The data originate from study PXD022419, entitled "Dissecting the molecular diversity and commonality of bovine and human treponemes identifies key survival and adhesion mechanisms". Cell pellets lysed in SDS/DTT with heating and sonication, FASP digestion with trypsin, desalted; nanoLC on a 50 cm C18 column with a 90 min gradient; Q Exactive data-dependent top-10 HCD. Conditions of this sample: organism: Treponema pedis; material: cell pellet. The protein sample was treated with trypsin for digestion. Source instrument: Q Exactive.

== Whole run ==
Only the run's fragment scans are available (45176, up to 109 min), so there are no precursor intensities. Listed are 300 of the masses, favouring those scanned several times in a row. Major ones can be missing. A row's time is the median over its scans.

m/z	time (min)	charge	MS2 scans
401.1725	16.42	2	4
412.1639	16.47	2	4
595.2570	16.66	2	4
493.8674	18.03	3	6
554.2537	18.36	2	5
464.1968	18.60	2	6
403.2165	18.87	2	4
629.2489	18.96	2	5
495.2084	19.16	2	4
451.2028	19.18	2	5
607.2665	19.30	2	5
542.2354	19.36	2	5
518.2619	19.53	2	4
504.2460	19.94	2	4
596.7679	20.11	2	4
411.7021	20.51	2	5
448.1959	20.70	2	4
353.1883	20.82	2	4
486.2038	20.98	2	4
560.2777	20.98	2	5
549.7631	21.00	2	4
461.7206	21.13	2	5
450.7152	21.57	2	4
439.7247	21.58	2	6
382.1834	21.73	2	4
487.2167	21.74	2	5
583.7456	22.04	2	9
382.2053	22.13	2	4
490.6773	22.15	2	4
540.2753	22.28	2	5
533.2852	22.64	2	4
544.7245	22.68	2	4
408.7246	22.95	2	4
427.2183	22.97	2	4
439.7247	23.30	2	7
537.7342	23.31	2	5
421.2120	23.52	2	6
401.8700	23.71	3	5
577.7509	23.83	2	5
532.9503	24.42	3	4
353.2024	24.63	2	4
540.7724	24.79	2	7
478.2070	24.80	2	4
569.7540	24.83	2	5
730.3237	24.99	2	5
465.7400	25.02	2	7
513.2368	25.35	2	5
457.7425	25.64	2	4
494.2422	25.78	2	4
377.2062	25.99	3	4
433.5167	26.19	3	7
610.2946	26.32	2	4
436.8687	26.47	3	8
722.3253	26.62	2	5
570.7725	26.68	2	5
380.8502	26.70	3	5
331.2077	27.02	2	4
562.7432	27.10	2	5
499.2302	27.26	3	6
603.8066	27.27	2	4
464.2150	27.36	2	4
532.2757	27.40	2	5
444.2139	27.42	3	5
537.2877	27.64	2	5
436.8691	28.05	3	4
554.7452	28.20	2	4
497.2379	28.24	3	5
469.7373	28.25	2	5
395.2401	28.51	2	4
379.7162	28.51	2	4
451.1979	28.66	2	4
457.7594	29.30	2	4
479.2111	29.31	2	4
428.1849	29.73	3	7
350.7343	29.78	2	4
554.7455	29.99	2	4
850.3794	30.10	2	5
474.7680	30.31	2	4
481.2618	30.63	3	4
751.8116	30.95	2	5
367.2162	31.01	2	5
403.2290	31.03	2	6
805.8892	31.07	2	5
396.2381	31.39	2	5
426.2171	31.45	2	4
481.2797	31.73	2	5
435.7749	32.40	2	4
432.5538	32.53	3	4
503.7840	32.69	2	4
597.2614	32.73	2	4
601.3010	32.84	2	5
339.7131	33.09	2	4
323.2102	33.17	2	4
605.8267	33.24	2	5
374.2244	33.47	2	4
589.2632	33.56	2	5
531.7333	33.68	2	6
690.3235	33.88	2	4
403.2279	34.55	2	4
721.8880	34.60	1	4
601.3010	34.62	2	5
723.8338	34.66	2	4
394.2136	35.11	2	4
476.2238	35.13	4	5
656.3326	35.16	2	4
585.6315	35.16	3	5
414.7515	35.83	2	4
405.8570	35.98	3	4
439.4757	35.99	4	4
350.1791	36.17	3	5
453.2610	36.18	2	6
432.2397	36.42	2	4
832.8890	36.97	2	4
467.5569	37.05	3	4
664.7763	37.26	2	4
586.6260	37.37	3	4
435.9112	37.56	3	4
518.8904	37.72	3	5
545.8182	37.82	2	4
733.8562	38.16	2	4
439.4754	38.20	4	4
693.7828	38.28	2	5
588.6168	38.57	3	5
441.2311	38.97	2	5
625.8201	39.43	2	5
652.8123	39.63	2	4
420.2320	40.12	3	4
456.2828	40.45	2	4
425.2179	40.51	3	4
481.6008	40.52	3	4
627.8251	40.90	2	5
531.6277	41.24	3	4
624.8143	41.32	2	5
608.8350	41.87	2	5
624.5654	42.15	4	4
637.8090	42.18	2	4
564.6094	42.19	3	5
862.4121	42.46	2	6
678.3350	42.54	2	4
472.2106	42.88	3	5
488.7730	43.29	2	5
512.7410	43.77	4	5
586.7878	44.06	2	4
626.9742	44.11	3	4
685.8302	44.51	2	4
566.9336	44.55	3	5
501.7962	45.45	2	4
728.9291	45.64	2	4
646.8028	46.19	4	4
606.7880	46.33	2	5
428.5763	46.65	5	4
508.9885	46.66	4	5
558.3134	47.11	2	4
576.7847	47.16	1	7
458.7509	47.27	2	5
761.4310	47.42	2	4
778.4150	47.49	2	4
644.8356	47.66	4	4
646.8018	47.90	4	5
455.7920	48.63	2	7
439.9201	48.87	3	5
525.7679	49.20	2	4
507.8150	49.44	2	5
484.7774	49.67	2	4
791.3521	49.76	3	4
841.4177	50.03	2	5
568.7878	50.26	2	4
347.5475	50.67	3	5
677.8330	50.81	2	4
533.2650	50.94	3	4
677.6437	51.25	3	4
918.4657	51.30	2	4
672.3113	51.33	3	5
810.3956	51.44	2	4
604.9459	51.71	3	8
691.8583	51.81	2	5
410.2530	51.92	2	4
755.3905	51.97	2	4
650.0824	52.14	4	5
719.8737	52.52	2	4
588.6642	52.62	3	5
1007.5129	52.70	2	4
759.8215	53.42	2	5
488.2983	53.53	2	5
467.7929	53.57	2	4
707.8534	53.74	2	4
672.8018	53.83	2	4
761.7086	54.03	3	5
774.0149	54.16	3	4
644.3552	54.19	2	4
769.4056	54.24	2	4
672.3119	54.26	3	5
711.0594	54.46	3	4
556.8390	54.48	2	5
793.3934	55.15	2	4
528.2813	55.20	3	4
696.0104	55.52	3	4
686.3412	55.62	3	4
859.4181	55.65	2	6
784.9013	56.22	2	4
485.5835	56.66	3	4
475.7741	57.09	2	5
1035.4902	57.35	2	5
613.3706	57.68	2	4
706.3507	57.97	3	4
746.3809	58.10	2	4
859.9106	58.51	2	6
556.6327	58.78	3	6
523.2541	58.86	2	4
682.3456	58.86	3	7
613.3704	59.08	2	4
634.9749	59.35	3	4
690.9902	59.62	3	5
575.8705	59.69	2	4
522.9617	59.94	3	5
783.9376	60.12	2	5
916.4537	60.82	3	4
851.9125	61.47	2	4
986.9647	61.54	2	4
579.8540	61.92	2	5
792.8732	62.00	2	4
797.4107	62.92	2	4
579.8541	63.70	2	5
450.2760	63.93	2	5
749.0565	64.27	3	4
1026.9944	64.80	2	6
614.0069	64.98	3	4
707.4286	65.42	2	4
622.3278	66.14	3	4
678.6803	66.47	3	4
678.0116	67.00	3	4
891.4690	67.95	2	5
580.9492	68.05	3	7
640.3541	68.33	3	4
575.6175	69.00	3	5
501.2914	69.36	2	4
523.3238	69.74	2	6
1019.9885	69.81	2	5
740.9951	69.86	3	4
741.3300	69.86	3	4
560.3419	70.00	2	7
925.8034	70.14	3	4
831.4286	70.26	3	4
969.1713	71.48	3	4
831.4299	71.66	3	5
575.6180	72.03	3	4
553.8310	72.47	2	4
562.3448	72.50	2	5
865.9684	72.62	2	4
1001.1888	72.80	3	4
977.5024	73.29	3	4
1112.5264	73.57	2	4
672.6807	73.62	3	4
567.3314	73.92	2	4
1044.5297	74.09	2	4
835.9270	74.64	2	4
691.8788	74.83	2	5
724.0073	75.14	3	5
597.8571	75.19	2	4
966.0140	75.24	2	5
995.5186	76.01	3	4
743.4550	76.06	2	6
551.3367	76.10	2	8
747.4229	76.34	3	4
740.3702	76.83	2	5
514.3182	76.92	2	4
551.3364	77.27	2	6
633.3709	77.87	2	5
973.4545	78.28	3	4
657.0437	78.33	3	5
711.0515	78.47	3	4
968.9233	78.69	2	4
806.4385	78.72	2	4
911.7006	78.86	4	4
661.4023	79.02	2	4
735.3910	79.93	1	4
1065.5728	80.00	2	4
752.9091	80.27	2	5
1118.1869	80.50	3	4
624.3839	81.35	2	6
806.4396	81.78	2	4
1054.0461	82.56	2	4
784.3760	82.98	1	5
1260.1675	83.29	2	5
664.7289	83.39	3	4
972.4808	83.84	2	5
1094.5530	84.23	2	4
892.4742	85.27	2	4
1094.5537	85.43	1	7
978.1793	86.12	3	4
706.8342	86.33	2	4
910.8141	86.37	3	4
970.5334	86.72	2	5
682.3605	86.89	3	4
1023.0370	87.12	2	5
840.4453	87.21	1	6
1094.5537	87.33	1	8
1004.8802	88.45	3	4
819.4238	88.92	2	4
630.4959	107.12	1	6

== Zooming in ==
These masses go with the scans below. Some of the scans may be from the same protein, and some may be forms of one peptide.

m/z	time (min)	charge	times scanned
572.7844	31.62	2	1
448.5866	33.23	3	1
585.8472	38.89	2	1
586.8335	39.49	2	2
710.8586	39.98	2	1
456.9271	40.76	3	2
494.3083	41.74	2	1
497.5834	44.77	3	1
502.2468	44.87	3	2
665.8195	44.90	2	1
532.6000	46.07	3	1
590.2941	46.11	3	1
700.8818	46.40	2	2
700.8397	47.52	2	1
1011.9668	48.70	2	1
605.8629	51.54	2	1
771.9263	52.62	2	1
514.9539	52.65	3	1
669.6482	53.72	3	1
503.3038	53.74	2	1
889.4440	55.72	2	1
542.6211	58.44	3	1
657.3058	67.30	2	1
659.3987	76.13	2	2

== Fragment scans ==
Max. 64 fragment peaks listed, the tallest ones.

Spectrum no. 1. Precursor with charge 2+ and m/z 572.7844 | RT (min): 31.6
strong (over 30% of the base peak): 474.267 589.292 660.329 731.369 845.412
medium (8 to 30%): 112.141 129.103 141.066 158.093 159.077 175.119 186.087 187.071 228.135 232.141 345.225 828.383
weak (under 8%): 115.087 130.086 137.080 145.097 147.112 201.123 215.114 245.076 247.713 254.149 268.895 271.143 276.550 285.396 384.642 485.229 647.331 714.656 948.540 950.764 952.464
Match: ADINAADEIGR - 0.99
From: Ankyrin repeat-containing protein (TPE_0240, S6A2J8, Treponema pedis)
Peak assignments:
- y1-NH3+, 158.093
- a2+, 159.077
- y1+, 175.119
- int. NA, 186.087
- b2+, 187.071
- y2-NH3+, 215.114
- int. IN, 228.135
- y2+, 232.141
- int. DE, 245.076
- y3+, 345.225
- y4+, 474.267
- y5+, 589.292
- y6+, 660.329
- y7+, 731.369
- y8-NH3+, 828.383
- y8+, 845.412

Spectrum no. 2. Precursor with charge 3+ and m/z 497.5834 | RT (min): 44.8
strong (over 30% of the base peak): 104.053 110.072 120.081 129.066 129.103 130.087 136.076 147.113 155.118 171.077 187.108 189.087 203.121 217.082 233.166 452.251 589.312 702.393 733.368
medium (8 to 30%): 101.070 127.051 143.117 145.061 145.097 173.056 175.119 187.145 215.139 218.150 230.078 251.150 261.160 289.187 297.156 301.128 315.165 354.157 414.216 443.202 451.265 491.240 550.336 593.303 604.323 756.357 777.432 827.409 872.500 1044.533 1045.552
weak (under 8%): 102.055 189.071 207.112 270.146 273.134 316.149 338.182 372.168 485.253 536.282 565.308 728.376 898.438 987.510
Match: TDVMGDGLLHYAAK - 0.99
From: Ankyrin repeat-containing protein (TPE_0240, S6A2J8, Treponema pedis)
Peak assignments:
- imm(M), 104.053
- imm(H), 110.072
- y1-H2O+, 129.103
- y1-NH3+, 130.087
- imm(Y), 136.076
- int. GD-CO, 145.061
- y3++, 145.097
- y1+, 147.113
- int. GD, 173.056
- int. MG, 189.071
- a2+, 189.087
- b2+, 217.082
- y2+, 218.150
- int. GDG, 230.078
- int. LH, 251.150
- int. HY-CO, 273.134
- y3+, 289.187
- int. HY, 301.128
- b3+, 316.149
- int. HYA, 372.168
- int. LHY, 414.216
- int. HYAA, 443.202
- y4+, 452.251
- int. LHYA, 485.253
- y5+, 589.312
- y6+, 702.393
- y8+, 872.500

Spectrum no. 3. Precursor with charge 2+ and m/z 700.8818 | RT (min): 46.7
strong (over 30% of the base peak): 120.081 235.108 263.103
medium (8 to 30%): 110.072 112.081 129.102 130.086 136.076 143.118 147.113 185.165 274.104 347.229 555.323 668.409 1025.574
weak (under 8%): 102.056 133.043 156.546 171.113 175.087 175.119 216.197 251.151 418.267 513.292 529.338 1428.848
Match: DFLGNSVLHATVK - 0.99
From: Ankyrin repeat-containing protein (TPE_0240, S6A2J8, Treponema pedis)
Peak assignments:
- imm(H), 110.072
- imm(F), 120.081
- y1-H2O+, 129.102
- y1-NH3+, 130.086
- int. LG-CO, 143.118
- y1+, 147.113
- int. LG, 171.113
- a2+, 235.108
- int. LH, 251.151
- b2+, 263.103
- y3+, 347.229
- y4+, 418.267
- y10++, 513.292
- y5+, 555.323
- y6+, 668.409
- y10+, 1025.574

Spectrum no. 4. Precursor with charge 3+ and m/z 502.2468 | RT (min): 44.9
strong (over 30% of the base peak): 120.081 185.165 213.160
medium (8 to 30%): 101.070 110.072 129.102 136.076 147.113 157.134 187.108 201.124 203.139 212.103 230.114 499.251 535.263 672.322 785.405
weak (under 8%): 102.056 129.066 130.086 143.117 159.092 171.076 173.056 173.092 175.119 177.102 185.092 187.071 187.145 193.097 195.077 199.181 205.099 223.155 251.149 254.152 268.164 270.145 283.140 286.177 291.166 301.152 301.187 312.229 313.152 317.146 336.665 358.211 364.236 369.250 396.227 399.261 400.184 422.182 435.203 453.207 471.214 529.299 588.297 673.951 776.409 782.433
Match: FGDGETLLHIC(cam)SR - 0.99
From: Ankyrin repeat-containing protein (TPE_0240, S6A2J8, Treponema pedis)
Peak assignments:
- imm(E), 102.056
- imm(H), 110.072
- imm(F), 120.081
- y1+, 175.119
- a2+, 177.102
- b2+, 205.099
- y5++, 336.665
- int. LLH, 364.236
- y3+, 422.182
- y4+, 535.263
- y5+, 672.322
- y6+, 785.405

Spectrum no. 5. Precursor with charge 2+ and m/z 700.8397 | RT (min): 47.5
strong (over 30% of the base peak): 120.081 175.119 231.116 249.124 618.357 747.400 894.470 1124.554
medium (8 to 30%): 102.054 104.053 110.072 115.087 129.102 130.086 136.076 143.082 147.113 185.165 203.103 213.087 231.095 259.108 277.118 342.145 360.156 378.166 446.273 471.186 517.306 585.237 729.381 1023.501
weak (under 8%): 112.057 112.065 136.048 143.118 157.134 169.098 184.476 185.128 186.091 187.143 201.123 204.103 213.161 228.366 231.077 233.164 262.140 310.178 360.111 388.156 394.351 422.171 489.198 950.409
Match: EFTEFETASLAR - 0.99
From: Ankyrin repeat-containing protein (TPE_0240, S6A2J8, Treponema pedis)
Peak assignments:
- a1+, 102.054
- imm(F), 120.081
- int. LA-CO, 157.134
- y1+, 175.119
- int. LA, 185.128
- int. SL, 201.123
- a2+, 249.124
- b2-H2O+, 259.108
- b2+, 277.118
- b3-H2O+, 360.156
- b3+, 378.166
- y4+, 446.273
- b4-H2O+, 489.198
- y5+, 517.306
- y6+, 618.357
- y7+, 747.400
- y8+, 894.470
- y9+, 1023.501
- y10+, 1124.554

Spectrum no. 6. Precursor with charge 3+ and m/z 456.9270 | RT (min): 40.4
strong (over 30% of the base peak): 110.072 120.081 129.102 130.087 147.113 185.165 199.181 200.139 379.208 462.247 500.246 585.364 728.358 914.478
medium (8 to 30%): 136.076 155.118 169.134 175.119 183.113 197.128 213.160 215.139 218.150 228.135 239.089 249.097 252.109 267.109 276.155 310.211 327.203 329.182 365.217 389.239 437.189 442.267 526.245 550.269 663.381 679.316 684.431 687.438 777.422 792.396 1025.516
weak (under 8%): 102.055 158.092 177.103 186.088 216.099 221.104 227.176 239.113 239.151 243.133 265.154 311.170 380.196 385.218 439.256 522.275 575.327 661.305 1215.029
Match: VLIEHNANIFAK - 0.99
From: Ankyrin repeat-containing protein (TPE_0240, S6A2J8, Treponema pedis)
Peak assignments:
- imm(E), 102.055
- imm(H), 110.072
- imm(F), 120.081
- y1-H2O+, 129.102
- y1-NH3+, 130.087
- y1+, 147.113
- y3++, 183.113
- a2+, 185.165
- y2-H2O+, 200.139
- b2+, 213.160
- y2+, 218.150
- y3+, 365.217
- int. HNAN, 437.189
- y6+, 663.381
- b7+, 777.422
- y8+, 914.478
- y9-H2O+, 1025.516
Probable co-eluting peptide: VREDLDLM(ox)GFR (3+, m/z 456.23): y1+ 175.119, y3+ 379.208, b3+ 385.218, b4+ 500.246, y4+ 526.245, b6+ 728.358

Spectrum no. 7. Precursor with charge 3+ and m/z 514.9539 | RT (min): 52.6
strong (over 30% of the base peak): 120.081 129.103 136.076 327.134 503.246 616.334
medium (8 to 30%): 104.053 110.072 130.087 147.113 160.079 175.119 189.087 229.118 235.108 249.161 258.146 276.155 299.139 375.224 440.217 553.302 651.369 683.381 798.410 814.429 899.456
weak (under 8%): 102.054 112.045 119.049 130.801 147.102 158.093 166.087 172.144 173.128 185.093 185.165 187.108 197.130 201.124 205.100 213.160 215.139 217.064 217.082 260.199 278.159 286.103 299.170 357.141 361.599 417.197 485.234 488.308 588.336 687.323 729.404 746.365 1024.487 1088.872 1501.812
Match: KASTDIIYYLVEK - 0.99
From: Ankyrin repeat-containing protein (TPE_0240, S6A2J8, Treponema pedis)
Peak assignments:
- imm(E), 102.054
- y1-H2O+, 129.103
- y1-NH3+, 130.087
- imm(Y), 136.076
- y1+, 147.113
- a2+, 172.144
- int. LV-CO, 185.165
- int. ST, 189.087
- int. DI-CO, 201.124
- int. LV, 213.160
- int. TD, 217.082
- int. DI, 229.118
- y2-H2O+, 258.146
- y2+, 276.155
- int. YY-CO, 299.139
- int. YY, 327.134
- y3+, 375.224
- int. STDI, 417.197
- int. IYY, 440.217
- b5-H2O+, 485.234
- y4+, 488.308
- b5+, 503.246
- int. IIYY, 553.302
- a6+, 588.336
- b6+, 616.334
- y5+, 651.369
- y6+, 814.429

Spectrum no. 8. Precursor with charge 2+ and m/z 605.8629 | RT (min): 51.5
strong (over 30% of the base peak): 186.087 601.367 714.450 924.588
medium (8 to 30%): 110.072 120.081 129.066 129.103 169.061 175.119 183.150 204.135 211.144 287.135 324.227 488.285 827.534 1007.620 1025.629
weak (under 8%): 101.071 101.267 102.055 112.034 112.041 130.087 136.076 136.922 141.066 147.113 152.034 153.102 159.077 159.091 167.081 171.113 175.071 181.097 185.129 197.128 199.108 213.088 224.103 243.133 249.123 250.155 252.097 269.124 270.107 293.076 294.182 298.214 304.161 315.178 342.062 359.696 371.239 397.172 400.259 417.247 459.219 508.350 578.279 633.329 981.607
Match: GQTPLILAIER - 0.99
From: Ankyrin repeat-containing protein (TPE_0240, S6A2J8, Treponema pedis)
Peak assignments:
- imm(Q), 101.071
- imm(E), 102.055
- b2-NH3+, 169.061
- int. TP-CO, 171.113
- y1+, 175.119
- int. TP-H2O, 181.097
- int. PL-CO, 183.150
- int. LA, 185.129
- b2+, 186.087
- int. TP, 199.108
- int. PL, 211.144
- int. IE, 243.133
- b3-H2O+, 269.124
- b3-NH3+, 270.107
- b3+, 287.135
- int. ILA, 298.214
- y2+, 304.161
- int. PLI, 324.227
- y3+, 417.247
- y4+, 488.285
- int. PLILA, 508.350
- y5+, 601.367
- y6+, 714.450
- y7+, 827.534
- y8+, 924.588
- y9-H2O+, 1007.620
- y9+, 1025.629

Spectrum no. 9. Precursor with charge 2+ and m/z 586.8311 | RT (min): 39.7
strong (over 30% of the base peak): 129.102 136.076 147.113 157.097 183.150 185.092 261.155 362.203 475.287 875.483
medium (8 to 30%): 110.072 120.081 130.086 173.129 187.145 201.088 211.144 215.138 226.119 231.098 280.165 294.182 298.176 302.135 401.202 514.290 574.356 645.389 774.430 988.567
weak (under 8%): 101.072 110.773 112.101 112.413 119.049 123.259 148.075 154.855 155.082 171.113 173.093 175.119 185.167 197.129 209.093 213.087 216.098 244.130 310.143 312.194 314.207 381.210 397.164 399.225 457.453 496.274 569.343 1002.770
Match: SPLTEAVLTNK - 0.99
From: Ankyrin repeat-containing protein (TPE_0240, S6A2J8, Treponema pedis)
Peak assignments:
- y1-H2O+, 129.102
- y1-NH3+, 130.086
- y1+, 147.113
- a2+, 157.097
- int. AV, 171.113
- int. EA-CO, 173.093
- int. PL-CO, 183.150
- b2+, 185.092
- int. LT-CO, 187.145
- int. LT-H2O, 197.129
- int. EA, 201.088
- int. PL, 211.144
- int. TE-H2O, 213.087
- int. LT, 215.138
- int. TN, 216.098
- int. TE, 231.098
- y2-NH3+, 244.130
- y2+, 261.155
- b3-H2O+, 280.165
- int. PLT-H2O, 294.182
- b3+, 298.176
- int. TEA, 302.135
- int. PLT, 312.194
- int. VLT, 314.207
- y3+, 362.203
- b4-H2O+, 381.210
- b4+, 399.225
- int. TEAV, 401.202
- y4+, 475.287
- y5+, 574.356
- y6+, 645.389
- y7+, 774.430
- y8+, 875.483
- y9+, 988.567

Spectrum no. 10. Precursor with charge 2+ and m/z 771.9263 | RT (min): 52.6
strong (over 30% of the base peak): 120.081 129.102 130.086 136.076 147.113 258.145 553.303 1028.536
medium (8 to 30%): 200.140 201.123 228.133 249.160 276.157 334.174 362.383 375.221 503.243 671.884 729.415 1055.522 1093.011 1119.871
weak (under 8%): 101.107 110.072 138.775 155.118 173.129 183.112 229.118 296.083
Same neutral mass as scan 7, at another charge and at about the same time. Shared peaks include that scan's b5+, y1+, y2+ and y3+.
Match: KASTDIIYYLVEK - 0.99
From: Ankyrin repeat-containing protein (TPE_0240, S6A2J8, Treponema pedis)
Peak assignments:
- a1+, 101.107
- y1-H2O+, 129.102
- y1-NH3+, 130.086
- imm(Y), 136.076
- y1+, 147.113
- b2-NH3+, 183.112
- b2+, 200.140
- int. DI-CO, 201.123
- int. DI, 229.118
- y2-H2O+, 258.145
- y2+, 276.157
- y3+, 375.221
- b5+, 503.243
- int. IIYY, 553.303
- b7+, 729.415
- b9+, 1055.522

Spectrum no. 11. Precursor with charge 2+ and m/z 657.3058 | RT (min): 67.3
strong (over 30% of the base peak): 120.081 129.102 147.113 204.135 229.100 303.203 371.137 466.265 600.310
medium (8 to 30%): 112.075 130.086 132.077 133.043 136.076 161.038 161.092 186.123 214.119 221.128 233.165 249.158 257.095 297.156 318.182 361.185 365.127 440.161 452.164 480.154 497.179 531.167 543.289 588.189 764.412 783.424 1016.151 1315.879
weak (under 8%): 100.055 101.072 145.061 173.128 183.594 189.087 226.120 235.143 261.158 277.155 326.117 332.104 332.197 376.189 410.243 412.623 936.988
Match: C(pyrocam)INC(cam)GFIYVGK - 0.75
From: Rubrerythrin (TPE_1538, S6A051, Treponema pedis), if the peptide is right
Peak assignments:
- imm(F), 120.081
- y1-H2O+, 129.102
- y1-NH3+, 130.086
- imm(C(cam)), 133.043
- imm(Y), 136.076
- y1+, 147.113
- y2-H2O+, 186.123
- y2+, 204.135
- a2+, 229.100
- int. FI-CO, 233.165
- int. IY-CO, 249.158
- b2+, 257.095
- int. FI, 261.158
- int. IY, 277.155
- y3+, 303.203
- int. GFI, 318.182
- int. NC(cam)G, 332.104
- int. C(cam)GF, 365.127
- b3+, 371.137
- y4+, 466.265
- b4+, 531.167
- b5+, 588.189

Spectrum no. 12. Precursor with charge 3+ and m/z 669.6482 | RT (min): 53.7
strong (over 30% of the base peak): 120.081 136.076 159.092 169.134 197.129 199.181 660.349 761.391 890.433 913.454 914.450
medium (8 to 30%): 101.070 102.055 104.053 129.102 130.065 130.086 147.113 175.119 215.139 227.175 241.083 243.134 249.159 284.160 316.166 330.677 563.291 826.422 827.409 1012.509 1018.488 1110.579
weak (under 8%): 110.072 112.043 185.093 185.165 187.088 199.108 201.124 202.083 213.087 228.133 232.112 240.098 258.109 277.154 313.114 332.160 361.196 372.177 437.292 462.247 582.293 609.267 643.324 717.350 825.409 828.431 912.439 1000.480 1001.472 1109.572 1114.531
Match: LEENSMWVQETPTTWR - 0.99
From: Rubrerythrin (TPE_1538, S6A051, Treponema pedis)
Peak assignments:
- imm(Q), 101.070
- imm(E), 102.055
- imm(M), 104.053
- imm(W), 159.092
- y1+, 175.119
- a2+, 215.139
- b2+, 243.134
- y5++, 330.677
- y2+, 361.196
- b3+, 372.177
- y3+, 462.247
- y4+, 563.291
- y5-NH3+, 643.324
- y5+, 660.349
- y6+, 761.391
- y7+, 890.433
- y8-H2O+, 1000.480
- y8-NH3+, 1001.472
- y8+, 1018.488

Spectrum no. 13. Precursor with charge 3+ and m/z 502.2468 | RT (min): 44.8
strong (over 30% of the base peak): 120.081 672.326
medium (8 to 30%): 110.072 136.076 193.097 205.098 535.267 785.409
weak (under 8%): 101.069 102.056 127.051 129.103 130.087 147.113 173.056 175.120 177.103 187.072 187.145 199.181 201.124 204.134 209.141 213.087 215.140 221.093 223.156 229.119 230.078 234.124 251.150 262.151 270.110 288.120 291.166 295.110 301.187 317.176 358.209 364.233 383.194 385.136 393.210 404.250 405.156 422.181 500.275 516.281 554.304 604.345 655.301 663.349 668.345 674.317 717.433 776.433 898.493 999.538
The same precursor as scan 4 and at about the same time. Shared peaks include that scan's b2+, y1+, y3+, y4+, y5+ and y6+.
Match: FGDGETLLHIC(cam)SR - 0.99
From: Ankyrin repeat-containing protein (TPE_0240, S6A2J8, Treponema pedis)
Peak assignments:
- imm(E), 102.056
- imm(H), 110.072
- imm(F), 120.081
- int. GD, 173.056
- y1+, 175.120
- a2+, 177.103
- int. GE, 187.072
- int. TL-CO, 187.145
- b2+, 205.098
- int. TL, 215.140
- int. LH-CO, 223.156
- int. GDG, 230.078
- int. LH, 251.150
- y2+, 262.151
- int. GET-H2O, 270.110
- int. GET, 288.120
- int. LLH, 364.233
- y6++, 393.210
- y3-NH3+, 405.156
- y3+, 422.181
- y8++, 500.275
- y4+, 535.267
- y5-NH3+, 655.301
- y5+, 672.326
- y6+, 785.409
- y7+, 898.493
- y8+, 999.538
Probable co-eluting peptide: DILFSAGPGK (2+, m/z 502.77): y1+ 147.113, y2+ 204.134, b2+ 229.119, y3+ 301.187, y4+ 358.209, y6+ 516.281, y7+ 663.349, y8+ 776.433

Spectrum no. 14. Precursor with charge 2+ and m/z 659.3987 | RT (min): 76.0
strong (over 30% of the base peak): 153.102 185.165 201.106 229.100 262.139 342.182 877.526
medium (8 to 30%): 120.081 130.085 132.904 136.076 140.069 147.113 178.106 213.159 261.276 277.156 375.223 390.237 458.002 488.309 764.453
Match: VIPMILYLLDK - 0.99
From: Ankyrin repeat-containing protein (TPE_0240, S6A2J8, Treponema pedis)
Peak assignments:
- y1-NH3+, 130.085
- imm(Y), 136.076
- y1+, 147.113
- a2+, 185.165
- b2+, 213.159
- y2+, 262.139
- int. IPM, 342.182
- y3+, 375.223
- int. ILY, 390.237
- y4+, 488.309
- y6+, 764.453

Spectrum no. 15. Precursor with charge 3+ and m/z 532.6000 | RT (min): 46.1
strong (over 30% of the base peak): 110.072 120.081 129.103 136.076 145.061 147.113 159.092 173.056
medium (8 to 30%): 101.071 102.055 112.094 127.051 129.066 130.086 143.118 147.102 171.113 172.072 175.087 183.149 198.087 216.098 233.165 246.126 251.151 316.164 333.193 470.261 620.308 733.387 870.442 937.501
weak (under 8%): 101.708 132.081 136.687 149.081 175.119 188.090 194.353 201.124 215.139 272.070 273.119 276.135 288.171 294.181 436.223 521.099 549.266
Match: DGAGNTPLHLASEWK - 0.99
From: Ankyrin repeat-containing protein (TPE_0240, S6A2J8, Treponema pedis)
Peak assignments:
- int. GA-CO, 101.071
- imm(E), 102.055
- imm(H), 110.072
- int. GA, 129.066
- y1-H2O+, 129.103
- y1-NH3+, 130.086
- a2+, 145.061
- y1+, 147.113
- imm(W), 159.092
- int. GN, 172.072
- b2+, 173.056
- a3+, 216.098
- int. LH, 251.151
- int. GNT, 273.119
- y2-NH3+, 316.164
- y2+, 333.193
- y4+, 549.266
- y5+, 620.308
- y6+, 733.387
- y7+, 870.442

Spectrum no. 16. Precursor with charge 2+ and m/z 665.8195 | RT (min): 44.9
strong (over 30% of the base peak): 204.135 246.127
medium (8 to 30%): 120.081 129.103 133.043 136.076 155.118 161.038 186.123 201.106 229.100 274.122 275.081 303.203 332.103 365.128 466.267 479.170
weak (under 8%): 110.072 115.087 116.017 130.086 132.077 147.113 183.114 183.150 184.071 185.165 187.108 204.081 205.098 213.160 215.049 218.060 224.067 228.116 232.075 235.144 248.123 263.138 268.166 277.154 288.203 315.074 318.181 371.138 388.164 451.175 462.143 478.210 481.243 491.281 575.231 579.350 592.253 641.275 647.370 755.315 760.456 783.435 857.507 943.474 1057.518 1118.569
Match: C(cam)INC(cam)GFIYVGK - 0.99
From: Rubrerythrin (TPE_1538, S6A051, Treponema pedis)
Peak assignments:
- imm(F), 120.081
- y1-H2O+, 129.103
- y1-NH3+, 130.086
- a1+, 133.043
- imm(Y), 136.076
- y1+, 147.113
- y2-H2O+, 186.123
- y2-NH3+, 187.108
- y2+, 204.135
- int. GF, 205.098
- int. C(cam)G, 218.060
- int. YV-CO, 235.144
- a2+, 246.127
- int. YV, 263.138
- b2+, 274.122
- int. NC(cam), 275.081
- int. IY, 277.154
- y3+, 303.203
- int. GFI, 318.181
- int. NC(cam)G, 332.103
- int. C(cam)GF, 365.128
- b3-NH3+, 371.138
- b3+, 388.164
- y4+, 466.267
- int. C(cam)GFI, 478.210
- int. NC(cam)GF, 479.170
- int. GFIY, 481.243
- y5+, 579.350
- y7+, 783.435
- y8+, 943.474
- y9+, 1057.518

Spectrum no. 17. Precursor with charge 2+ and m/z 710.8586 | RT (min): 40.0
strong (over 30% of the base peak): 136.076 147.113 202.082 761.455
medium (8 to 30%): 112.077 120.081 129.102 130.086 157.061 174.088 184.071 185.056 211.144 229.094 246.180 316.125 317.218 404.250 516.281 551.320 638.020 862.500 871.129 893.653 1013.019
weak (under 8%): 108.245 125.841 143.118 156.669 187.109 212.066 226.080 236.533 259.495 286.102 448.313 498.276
Match: NSNNETPLFSAVK - 0.99
From: Ankyrin repeat-containing protein (TPE_0240, S6A2J8, Treponema pedis)
Peak assignments:
- imm(F), 120.081
- y1-H2O+, 129.102
- y1-NH3+, 130.086
- y1+, 147.113
- a2+, 174.088
- b2-H2O+, 184.071
- b2-NH3+, 185.056
- b2+, 202.082
- int. PL, 211.144
- int. NN, 229.094
- y2+, 246.180
- b3+, 316.125
- y3+, 317.218
- y4+, 404.250
- int. PLFSA, 516.281
- y5+, 551.320
- y7+, 761.455
- y8+, 862.500

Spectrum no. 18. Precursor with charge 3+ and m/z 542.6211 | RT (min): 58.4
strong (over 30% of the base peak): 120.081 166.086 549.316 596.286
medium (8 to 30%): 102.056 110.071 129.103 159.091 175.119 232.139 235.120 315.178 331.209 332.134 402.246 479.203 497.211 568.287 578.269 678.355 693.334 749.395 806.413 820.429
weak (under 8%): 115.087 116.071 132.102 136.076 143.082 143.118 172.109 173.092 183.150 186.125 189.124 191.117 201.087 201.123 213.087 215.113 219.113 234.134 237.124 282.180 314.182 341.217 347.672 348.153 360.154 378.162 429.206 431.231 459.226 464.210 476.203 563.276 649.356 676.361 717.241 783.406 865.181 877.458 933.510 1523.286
Match: HPDFVPLAAEFAVGR - 0.99
From: Ankyrin repeat-containing protein (TPE_0240, S6A2J8, Treponema pedis)
Peak assignments:
- imm(E), 102.056
- imm(H), 110.071
- int. AA-CO, 115.087
- imm(F), 120.081
- int. AA, 143.082
- int. AE-CO, 173.092
- y1+, 175.119
- int. FA-CO, 191.117
- int. AE, 201.087
- int. PD, 213.087
- y2-NH3+, 215.113
- int. FA, 219.113
- y2+, 232.139
- b2+, 235.120
- int. PLA, 282.180
- y3-NH3+, 314.182
- y3+, 331.209
- b3-H2O+, 332.134
- int. AEF, 348.153
- int. PDF, 360.154
- y4+, 402.246
- int. PDFV, 459.226
- b4-H2O+, 479.203
- b4+, 497.211
- y5+, 549.316
- a5+, 568.287
- b5-H2O+, 578.269
- b5+, 596.286
- y6+, 678.355
- b6+, 693.334
- y7+, 749.395
- b7+, 806.413
- y8+, 820.429
- b8+, 877.458
- y9+, 933.510

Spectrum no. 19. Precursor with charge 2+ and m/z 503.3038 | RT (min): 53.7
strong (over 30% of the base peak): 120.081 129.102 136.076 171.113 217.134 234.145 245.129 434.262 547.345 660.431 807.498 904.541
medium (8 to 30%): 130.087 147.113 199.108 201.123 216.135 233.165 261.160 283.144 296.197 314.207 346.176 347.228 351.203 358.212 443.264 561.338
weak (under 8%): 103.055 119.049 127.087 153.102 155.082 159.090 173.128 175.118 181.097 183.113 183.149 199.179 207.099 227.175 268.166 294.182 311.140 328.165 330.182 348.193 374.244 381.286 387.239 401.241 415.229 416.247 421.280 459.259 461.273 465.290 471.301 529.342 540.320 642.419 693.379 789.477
Match: TPFLLSLSK - 0.98
From: Ankyrin repeat-containing protein (TPE_0240, S6A2J8, Treponema pedis)
Peak assignments:
- imm(F), 120.081
- y1-H2O+, 129.102
- y1-NH3+, 130.087
- y1+, 147.113
- a2+, 171.113
- int. LS-CO, 173.128
- b2-H2O+, 181.097
- int. LS-H2O, 183.113
- b2+, 199.108
- int. LL-CO, 199.179
- int. LS, 201.123
- y2-H2O+, 216.135
- int. PF-CO, 217.134
- int. LL, 227.175
- int. FL-CO, 233.165
- y2+, 234.145
- int. PF, 245.129
- int. FL, 261.160
- int. LLS-H2O, 296.197
- int. LLS, 314.207
- b3-H2O+, 328.165
- b3+, 346.176
- y3+, 347.228
- int. PFL, 358.212
- int. FLL, 374.244
- int. LSLS, 401.241
- y4-H2O+, 416.247
- y4+, 434.262
- b4+, 459.259
- int. FLLS, 461.273
- y5+, 547.345
- y6-H2O+, 642.419
- y6+, 660.431
- y7+, 807.498

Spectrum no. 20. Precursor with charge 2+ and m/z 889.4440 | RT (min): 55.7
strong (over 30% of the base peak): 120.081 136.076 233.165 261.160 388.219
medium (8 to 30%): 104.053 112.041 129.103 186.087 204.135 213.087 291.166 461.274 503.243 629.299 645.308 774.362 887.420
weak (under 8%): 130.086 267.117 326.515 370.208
Match: FLLSMNANIEAADPSGK - 0.99
From: Ankyrin repeat-containing protein (TPE_0240, S6A2J8, Treponema pedis)
Peak assignments:
- imm(M), 104.053
- imm(F), 120.081
- y1-H2O+, 129.103
- y1-NH3+, 130.086
- int. NA, 186.087
- y2+, 204.135
- int. DP, 213.087
- a2+, 233.165
- b2+, 261.160
- y3+, 291.166
- y4-H2O+, 370.208
- y4+, 388.219
- b4+, 461.274
- y5+, 503.243
- y8+, 774.362

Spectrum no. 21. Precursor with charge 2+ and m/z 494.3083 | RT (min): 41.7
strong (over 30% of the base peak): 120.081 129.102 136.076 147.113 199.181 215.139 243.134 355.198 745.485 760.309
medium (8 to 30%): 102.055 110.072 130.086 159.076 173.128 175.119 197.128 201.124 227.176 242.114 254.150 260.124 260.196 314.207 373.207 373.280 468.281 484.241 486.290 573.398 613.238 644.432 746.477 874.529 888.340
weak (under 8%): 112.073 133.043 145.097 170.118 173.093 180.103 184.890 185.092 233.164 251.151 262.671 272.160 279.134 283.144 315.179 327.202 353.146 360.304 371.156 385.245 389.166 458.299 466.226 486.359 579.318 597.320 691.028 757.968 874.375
Match: IETASLLIK - 0.99
From: Ankyrin repeat-containing protein (TPE_0240, S6A2J8, Treponema pedis)
Peak assignments:
- imm(E), 102.055
- y1-H2O+, 129.102
- y1-NH3+, 130.086
- y1+, 147.113
- a2+, 215.139
- int. TAS-H2O, 242.114
- b2+, 243.134
- int. ASL-H2O, 254.150
- int. TAS, 260.124
- y2+, 260.196
- int. ASL, 272.160
- y6-NH3++, 314.207
- int. TASL, 373.207
- y3+, 373.280
- int. ASLL, 385.245
- int. ETAS, 389.166
- b5-H2O+, 484.241
- y4+, 486.359
- y5+, 573.398
- b6-H2O+, 597.320
- y6+, 644.432
- y7+, 745.485
- y8+, 874.529

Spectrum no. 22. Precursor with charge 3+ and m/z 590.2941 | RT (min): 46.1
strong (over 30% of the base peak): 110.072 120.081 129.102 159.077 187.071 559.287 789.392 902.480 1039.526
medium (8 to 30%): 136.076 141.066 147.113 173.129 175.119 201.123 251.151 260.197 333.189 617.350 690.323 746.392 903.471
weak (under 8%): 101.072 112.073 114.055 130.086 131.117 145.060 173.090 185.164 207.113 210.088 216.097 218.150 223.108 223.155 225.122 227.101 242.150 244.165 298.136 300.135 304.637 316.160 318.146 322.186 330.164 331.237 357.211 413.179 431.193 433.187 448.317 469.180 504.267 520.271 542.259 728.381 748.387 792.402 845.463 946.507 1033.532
Match: DASGNTALHLVMPEASR - 0.99
From: Ankyrin repeat-containing protein (TPE_0240, S6A2J8, Treponema pedis)
Peak assignments:
- imm(H), 110.072
- int. SG, 145.060
- a2+, 159.077
- int. TA, 173.090
- y1+, 175.119
- b2+, 187.071
- int. NT, 216.097
- y4-NH3++, 223.108
- int. LH-CO, 223.155
- int. PE, 227.101
- int. LH, 251.151
- y3-NH3+, 316.160
- int. ALH, 322.186
- y3+, 333.189
- y9++, 520.271
- y5-NH3+, 542.259
- y5+, 559.287
- y6+, 690.323
- y14++, 748.387
- y7+, 789.392
- y8+, 902.480
- y9+, 1039.526
Probable co-eluting peptide: FSTVEIEDLK (2+, m/z 590.81): y1+ 147.113, y2+ 260.197, y4+ 504.267, y5+ 617.350, y6+ 746.392, y7+ 845.463, y8+ 946.507

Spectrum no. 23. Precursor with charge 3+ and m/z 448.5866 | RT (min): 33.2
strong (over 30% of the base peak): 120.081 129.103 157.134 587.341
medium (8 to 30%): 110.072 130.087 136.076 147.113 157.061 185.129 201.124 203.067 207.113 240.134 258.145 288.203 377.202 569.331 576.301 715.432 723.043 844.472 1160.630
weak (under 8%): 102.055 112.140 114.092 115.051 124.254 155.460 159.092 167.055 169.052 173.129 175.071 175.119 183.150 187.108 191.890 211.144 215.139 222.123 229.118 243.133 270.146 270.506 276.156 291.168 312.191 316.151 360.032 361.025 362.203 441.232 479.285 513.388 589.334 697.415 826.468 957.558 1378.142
Match: AISDIEKPLTEK - 0.99
From: Ankyrin repeat-containing protein (TPE_0240, S6A2J8, Treponema pedis)
Peak assignments:
- imm(E), 102.055
- y1-H2O+, 129.103
- y1-NH3+, 130.087
- y1+, 147.113
- a2+, 157.134
- int. IS-CO, 173.129
- int. SD-CO, 175.071
- int. PL-CO, 183.150
- b2+, 185.129
- int. IS, 201.124
- int. SD, 203.067
- int. PL, 211.144
- int. LT, 215.139
- int. DI, 229.118
- int. IE, 243.133
- y2-H2O+, 258.145
- y2+, 276.156
- int. PLT, 312.191
- int. ISD, 316.151
- y3+, 377.202
- int. PLTE, 441.232
- y8++, 479.285
- y5-H2O+, 569.331
- y5+, 587.341
- y6+, 715.432
- y7-H2O+, 826.468
- y7+, 844.472
- y8+, 957.558

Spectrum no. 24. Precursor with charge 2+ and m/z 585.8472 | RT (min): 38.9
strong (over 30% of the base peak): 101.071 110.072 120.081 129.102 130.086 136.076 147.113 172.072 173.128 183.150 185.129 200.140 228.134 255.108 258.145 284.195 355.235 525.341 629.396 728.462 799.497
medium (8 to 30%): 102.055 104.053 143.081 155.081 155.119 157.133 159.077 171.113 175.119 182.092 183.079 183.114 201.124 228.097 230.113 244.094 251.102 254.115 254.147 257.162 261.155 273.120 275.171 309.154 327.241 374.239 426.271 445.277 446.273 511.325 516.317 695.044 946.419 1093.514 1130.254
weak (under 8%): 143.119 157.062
Match: NGTVAVLAAVQK - 0.99
From: Ankyrin repeat-containing protein (TPE_0240, S6A2J8, Treponema pedis)
Peak assignments:
- imm(Q), 101.071
- y1-H2O+, 129.102
- y1-NH3+, 130.086
- y1+, 147.113
- b2+, 172.072
- b3-H2O+, 255.108
- y2-H2O+, 257.162
- y2-NH3+, 258.145
- b3+, 273.120
- y2+, 275.171
- int. AVL, 284.195
- int. AVLA, 355.235
- y3+, 374.239
- y4+, 445.277
- y5+, 516.317
- y6+, 629.396
- y7+, 728.462
- y8+, 799.497

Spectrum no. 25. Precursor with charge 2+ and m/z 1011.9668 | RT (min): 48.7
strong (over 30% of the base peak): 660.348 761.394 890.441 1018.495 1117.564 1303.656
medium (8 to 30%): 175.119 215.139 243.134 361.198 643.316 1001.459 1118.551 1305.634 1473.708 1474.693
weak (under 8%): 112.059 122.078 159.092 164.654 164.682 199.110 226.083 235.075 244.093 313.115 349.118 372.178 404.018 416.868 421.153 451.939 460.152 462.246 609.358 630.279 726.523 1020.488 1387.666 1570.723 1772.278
Relative to scan 12, the neutral mass is about 16.00 Da heavier. Recurring here: that scan's b3+, y1+, y2+, y3+, y5+, y6+, y7+ and y8+.
Match: LEENSM(ox)WVQETPTTWR - 0.99
From: Rubrerythrin (TPE_1538, S6A051, Treponema pedis)
Peak assignments:
- imm(W), 159.092
- y1+, 175.119
- int. TP, 199.110
- a2+, 215.139
- int. EN-H2O, 226.083
- int. SM(ox), 235.075
- b2+, 243.134
- int. EN, 244.093
- int. NSM(ox), 349.118
- y2+, 361.198
- b3+, 372.178
- int. SM(ox)W, 421.153
- y3+, 462.246
- y5-NH3+, 643.316
- y5+, 660.348
- y6+, 761.394
- y7+, 890.441
- y8+, 1018.495
- y9+, 1117.564
- y10+, 1303.656
- y12-CH4SO+, 1473.708

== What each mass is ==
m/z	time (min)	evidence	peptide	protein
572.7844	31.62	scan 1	ADINAADEIGR	Ankyrin repeat-containing protein (S6A2J8)
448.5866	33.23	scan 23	AISDIEKPLTEK	Ankyrin repeat-containing protein (S6A2J8)
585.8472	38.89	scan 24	NGTVAVLAAVQK	Ankyrin repeat-containing protein (S6A2J8)
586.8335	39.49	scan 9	SPLTEAVLTNK	Ankyrin repeat-containing protein (S6A2J8)
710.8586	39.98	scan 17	NSNNETPLFSAVK	Ankyrin repeat-containing protein (S6A2J8)
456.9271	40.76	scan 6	VLIEHNANIFAK	Ankyrin repeat-containing protein (S6A2J8)
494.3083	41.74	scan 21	IETASLLIK	Ankyrin repeat-containing protein (S6A2J8)
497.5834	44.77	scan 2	TDVMGDGLLHYAAK	Ankyrin repeat-containing protein (S6A2J8)
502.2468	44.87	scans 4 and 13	FGDGETLLHIC(cam)SR	Ankyrin repeat-containing protein (S6A2J8)
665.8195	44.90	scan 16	C(cam)INC(cam)GFIYVGK	Rubrerythrin (S6A051)
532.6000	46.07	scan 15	DGAGNTPLHLASEWK	Ankyrin repeat-containing protein (S6A2J8)
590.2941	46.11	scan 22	DASGNTALHLVMPEASR	Ankyrin repeat-containing protein (S6A2J8)
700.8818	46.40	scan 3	DFLGNSVLHATVK	Ankyrin repeat-containing protein (S6A2J8)
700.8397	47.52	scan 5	EFTEFETASLAR	Ankyrin repeat-containing protein (S6A2J8)
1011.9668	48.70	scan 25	LEENSM(ox)WVQETPTTWR	Rubrerythrin (S6A051)
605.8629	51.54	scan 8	GQTPLILAIER	Ankyrin repeat-containing protein (S6A2J8)
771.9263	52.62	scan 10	KASTDIIYYLVEK	Ankyrin repeat-containing protein (S6A2J8)
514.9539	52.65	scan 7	KASTDIIYYLVEK	Ankyrin repeat-containing protein (S6A2J8)
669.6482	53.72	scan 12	LEENSMWVQETPTTWR	Rubrerythrin (S6A051)
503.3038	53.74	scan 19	TPFLLSLSK	Ankyrin repeat-containing protein (S6A2J8)
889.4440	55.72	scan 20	FLLSMNANIEAADPSGK	Ankyrin repeat-containing protein (S6A2J8)
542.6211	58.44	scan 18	HPDFVPLAAEFAVGR	Ankyrin repeat-containing protein (S6A2J8)
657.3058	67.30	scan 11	C(pyrocam)INC(cam)GFIYVGK (uncertain)	Rubrerythrin (S6A051), if the peptide is right
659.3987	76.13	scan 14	VIPMILYLLDK	Ankyrin repeat-containing protein (S6A2J8)

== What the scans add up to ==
- Scans 1, 2, 3, 4, 5, 6, 7, 8, 9, 10, 13, 14, 15, 17, 18, 19, 20, 21, 22, 23 and 24: 19 peptides of Ankyrin repeat-containing protein (TPE_0240, S6A2J8, Treponema pedis). These scans cover residues 82-98, 115-126, 177-188, 226-237, 243-255, 292-300, 309-325, 380-390, 455-467, 539-564, 572-584, 609-621, 674-695, 751-759, 812-823 and 857-885 of its 930 residues.
- Scans 12, 16 and 25: 2 peptides of Rubrerythrin (TPE_1538, S6A051, Treponema pedis). These scans cover residues 142-168 of its 191 residues. Scan 11 may belong here too.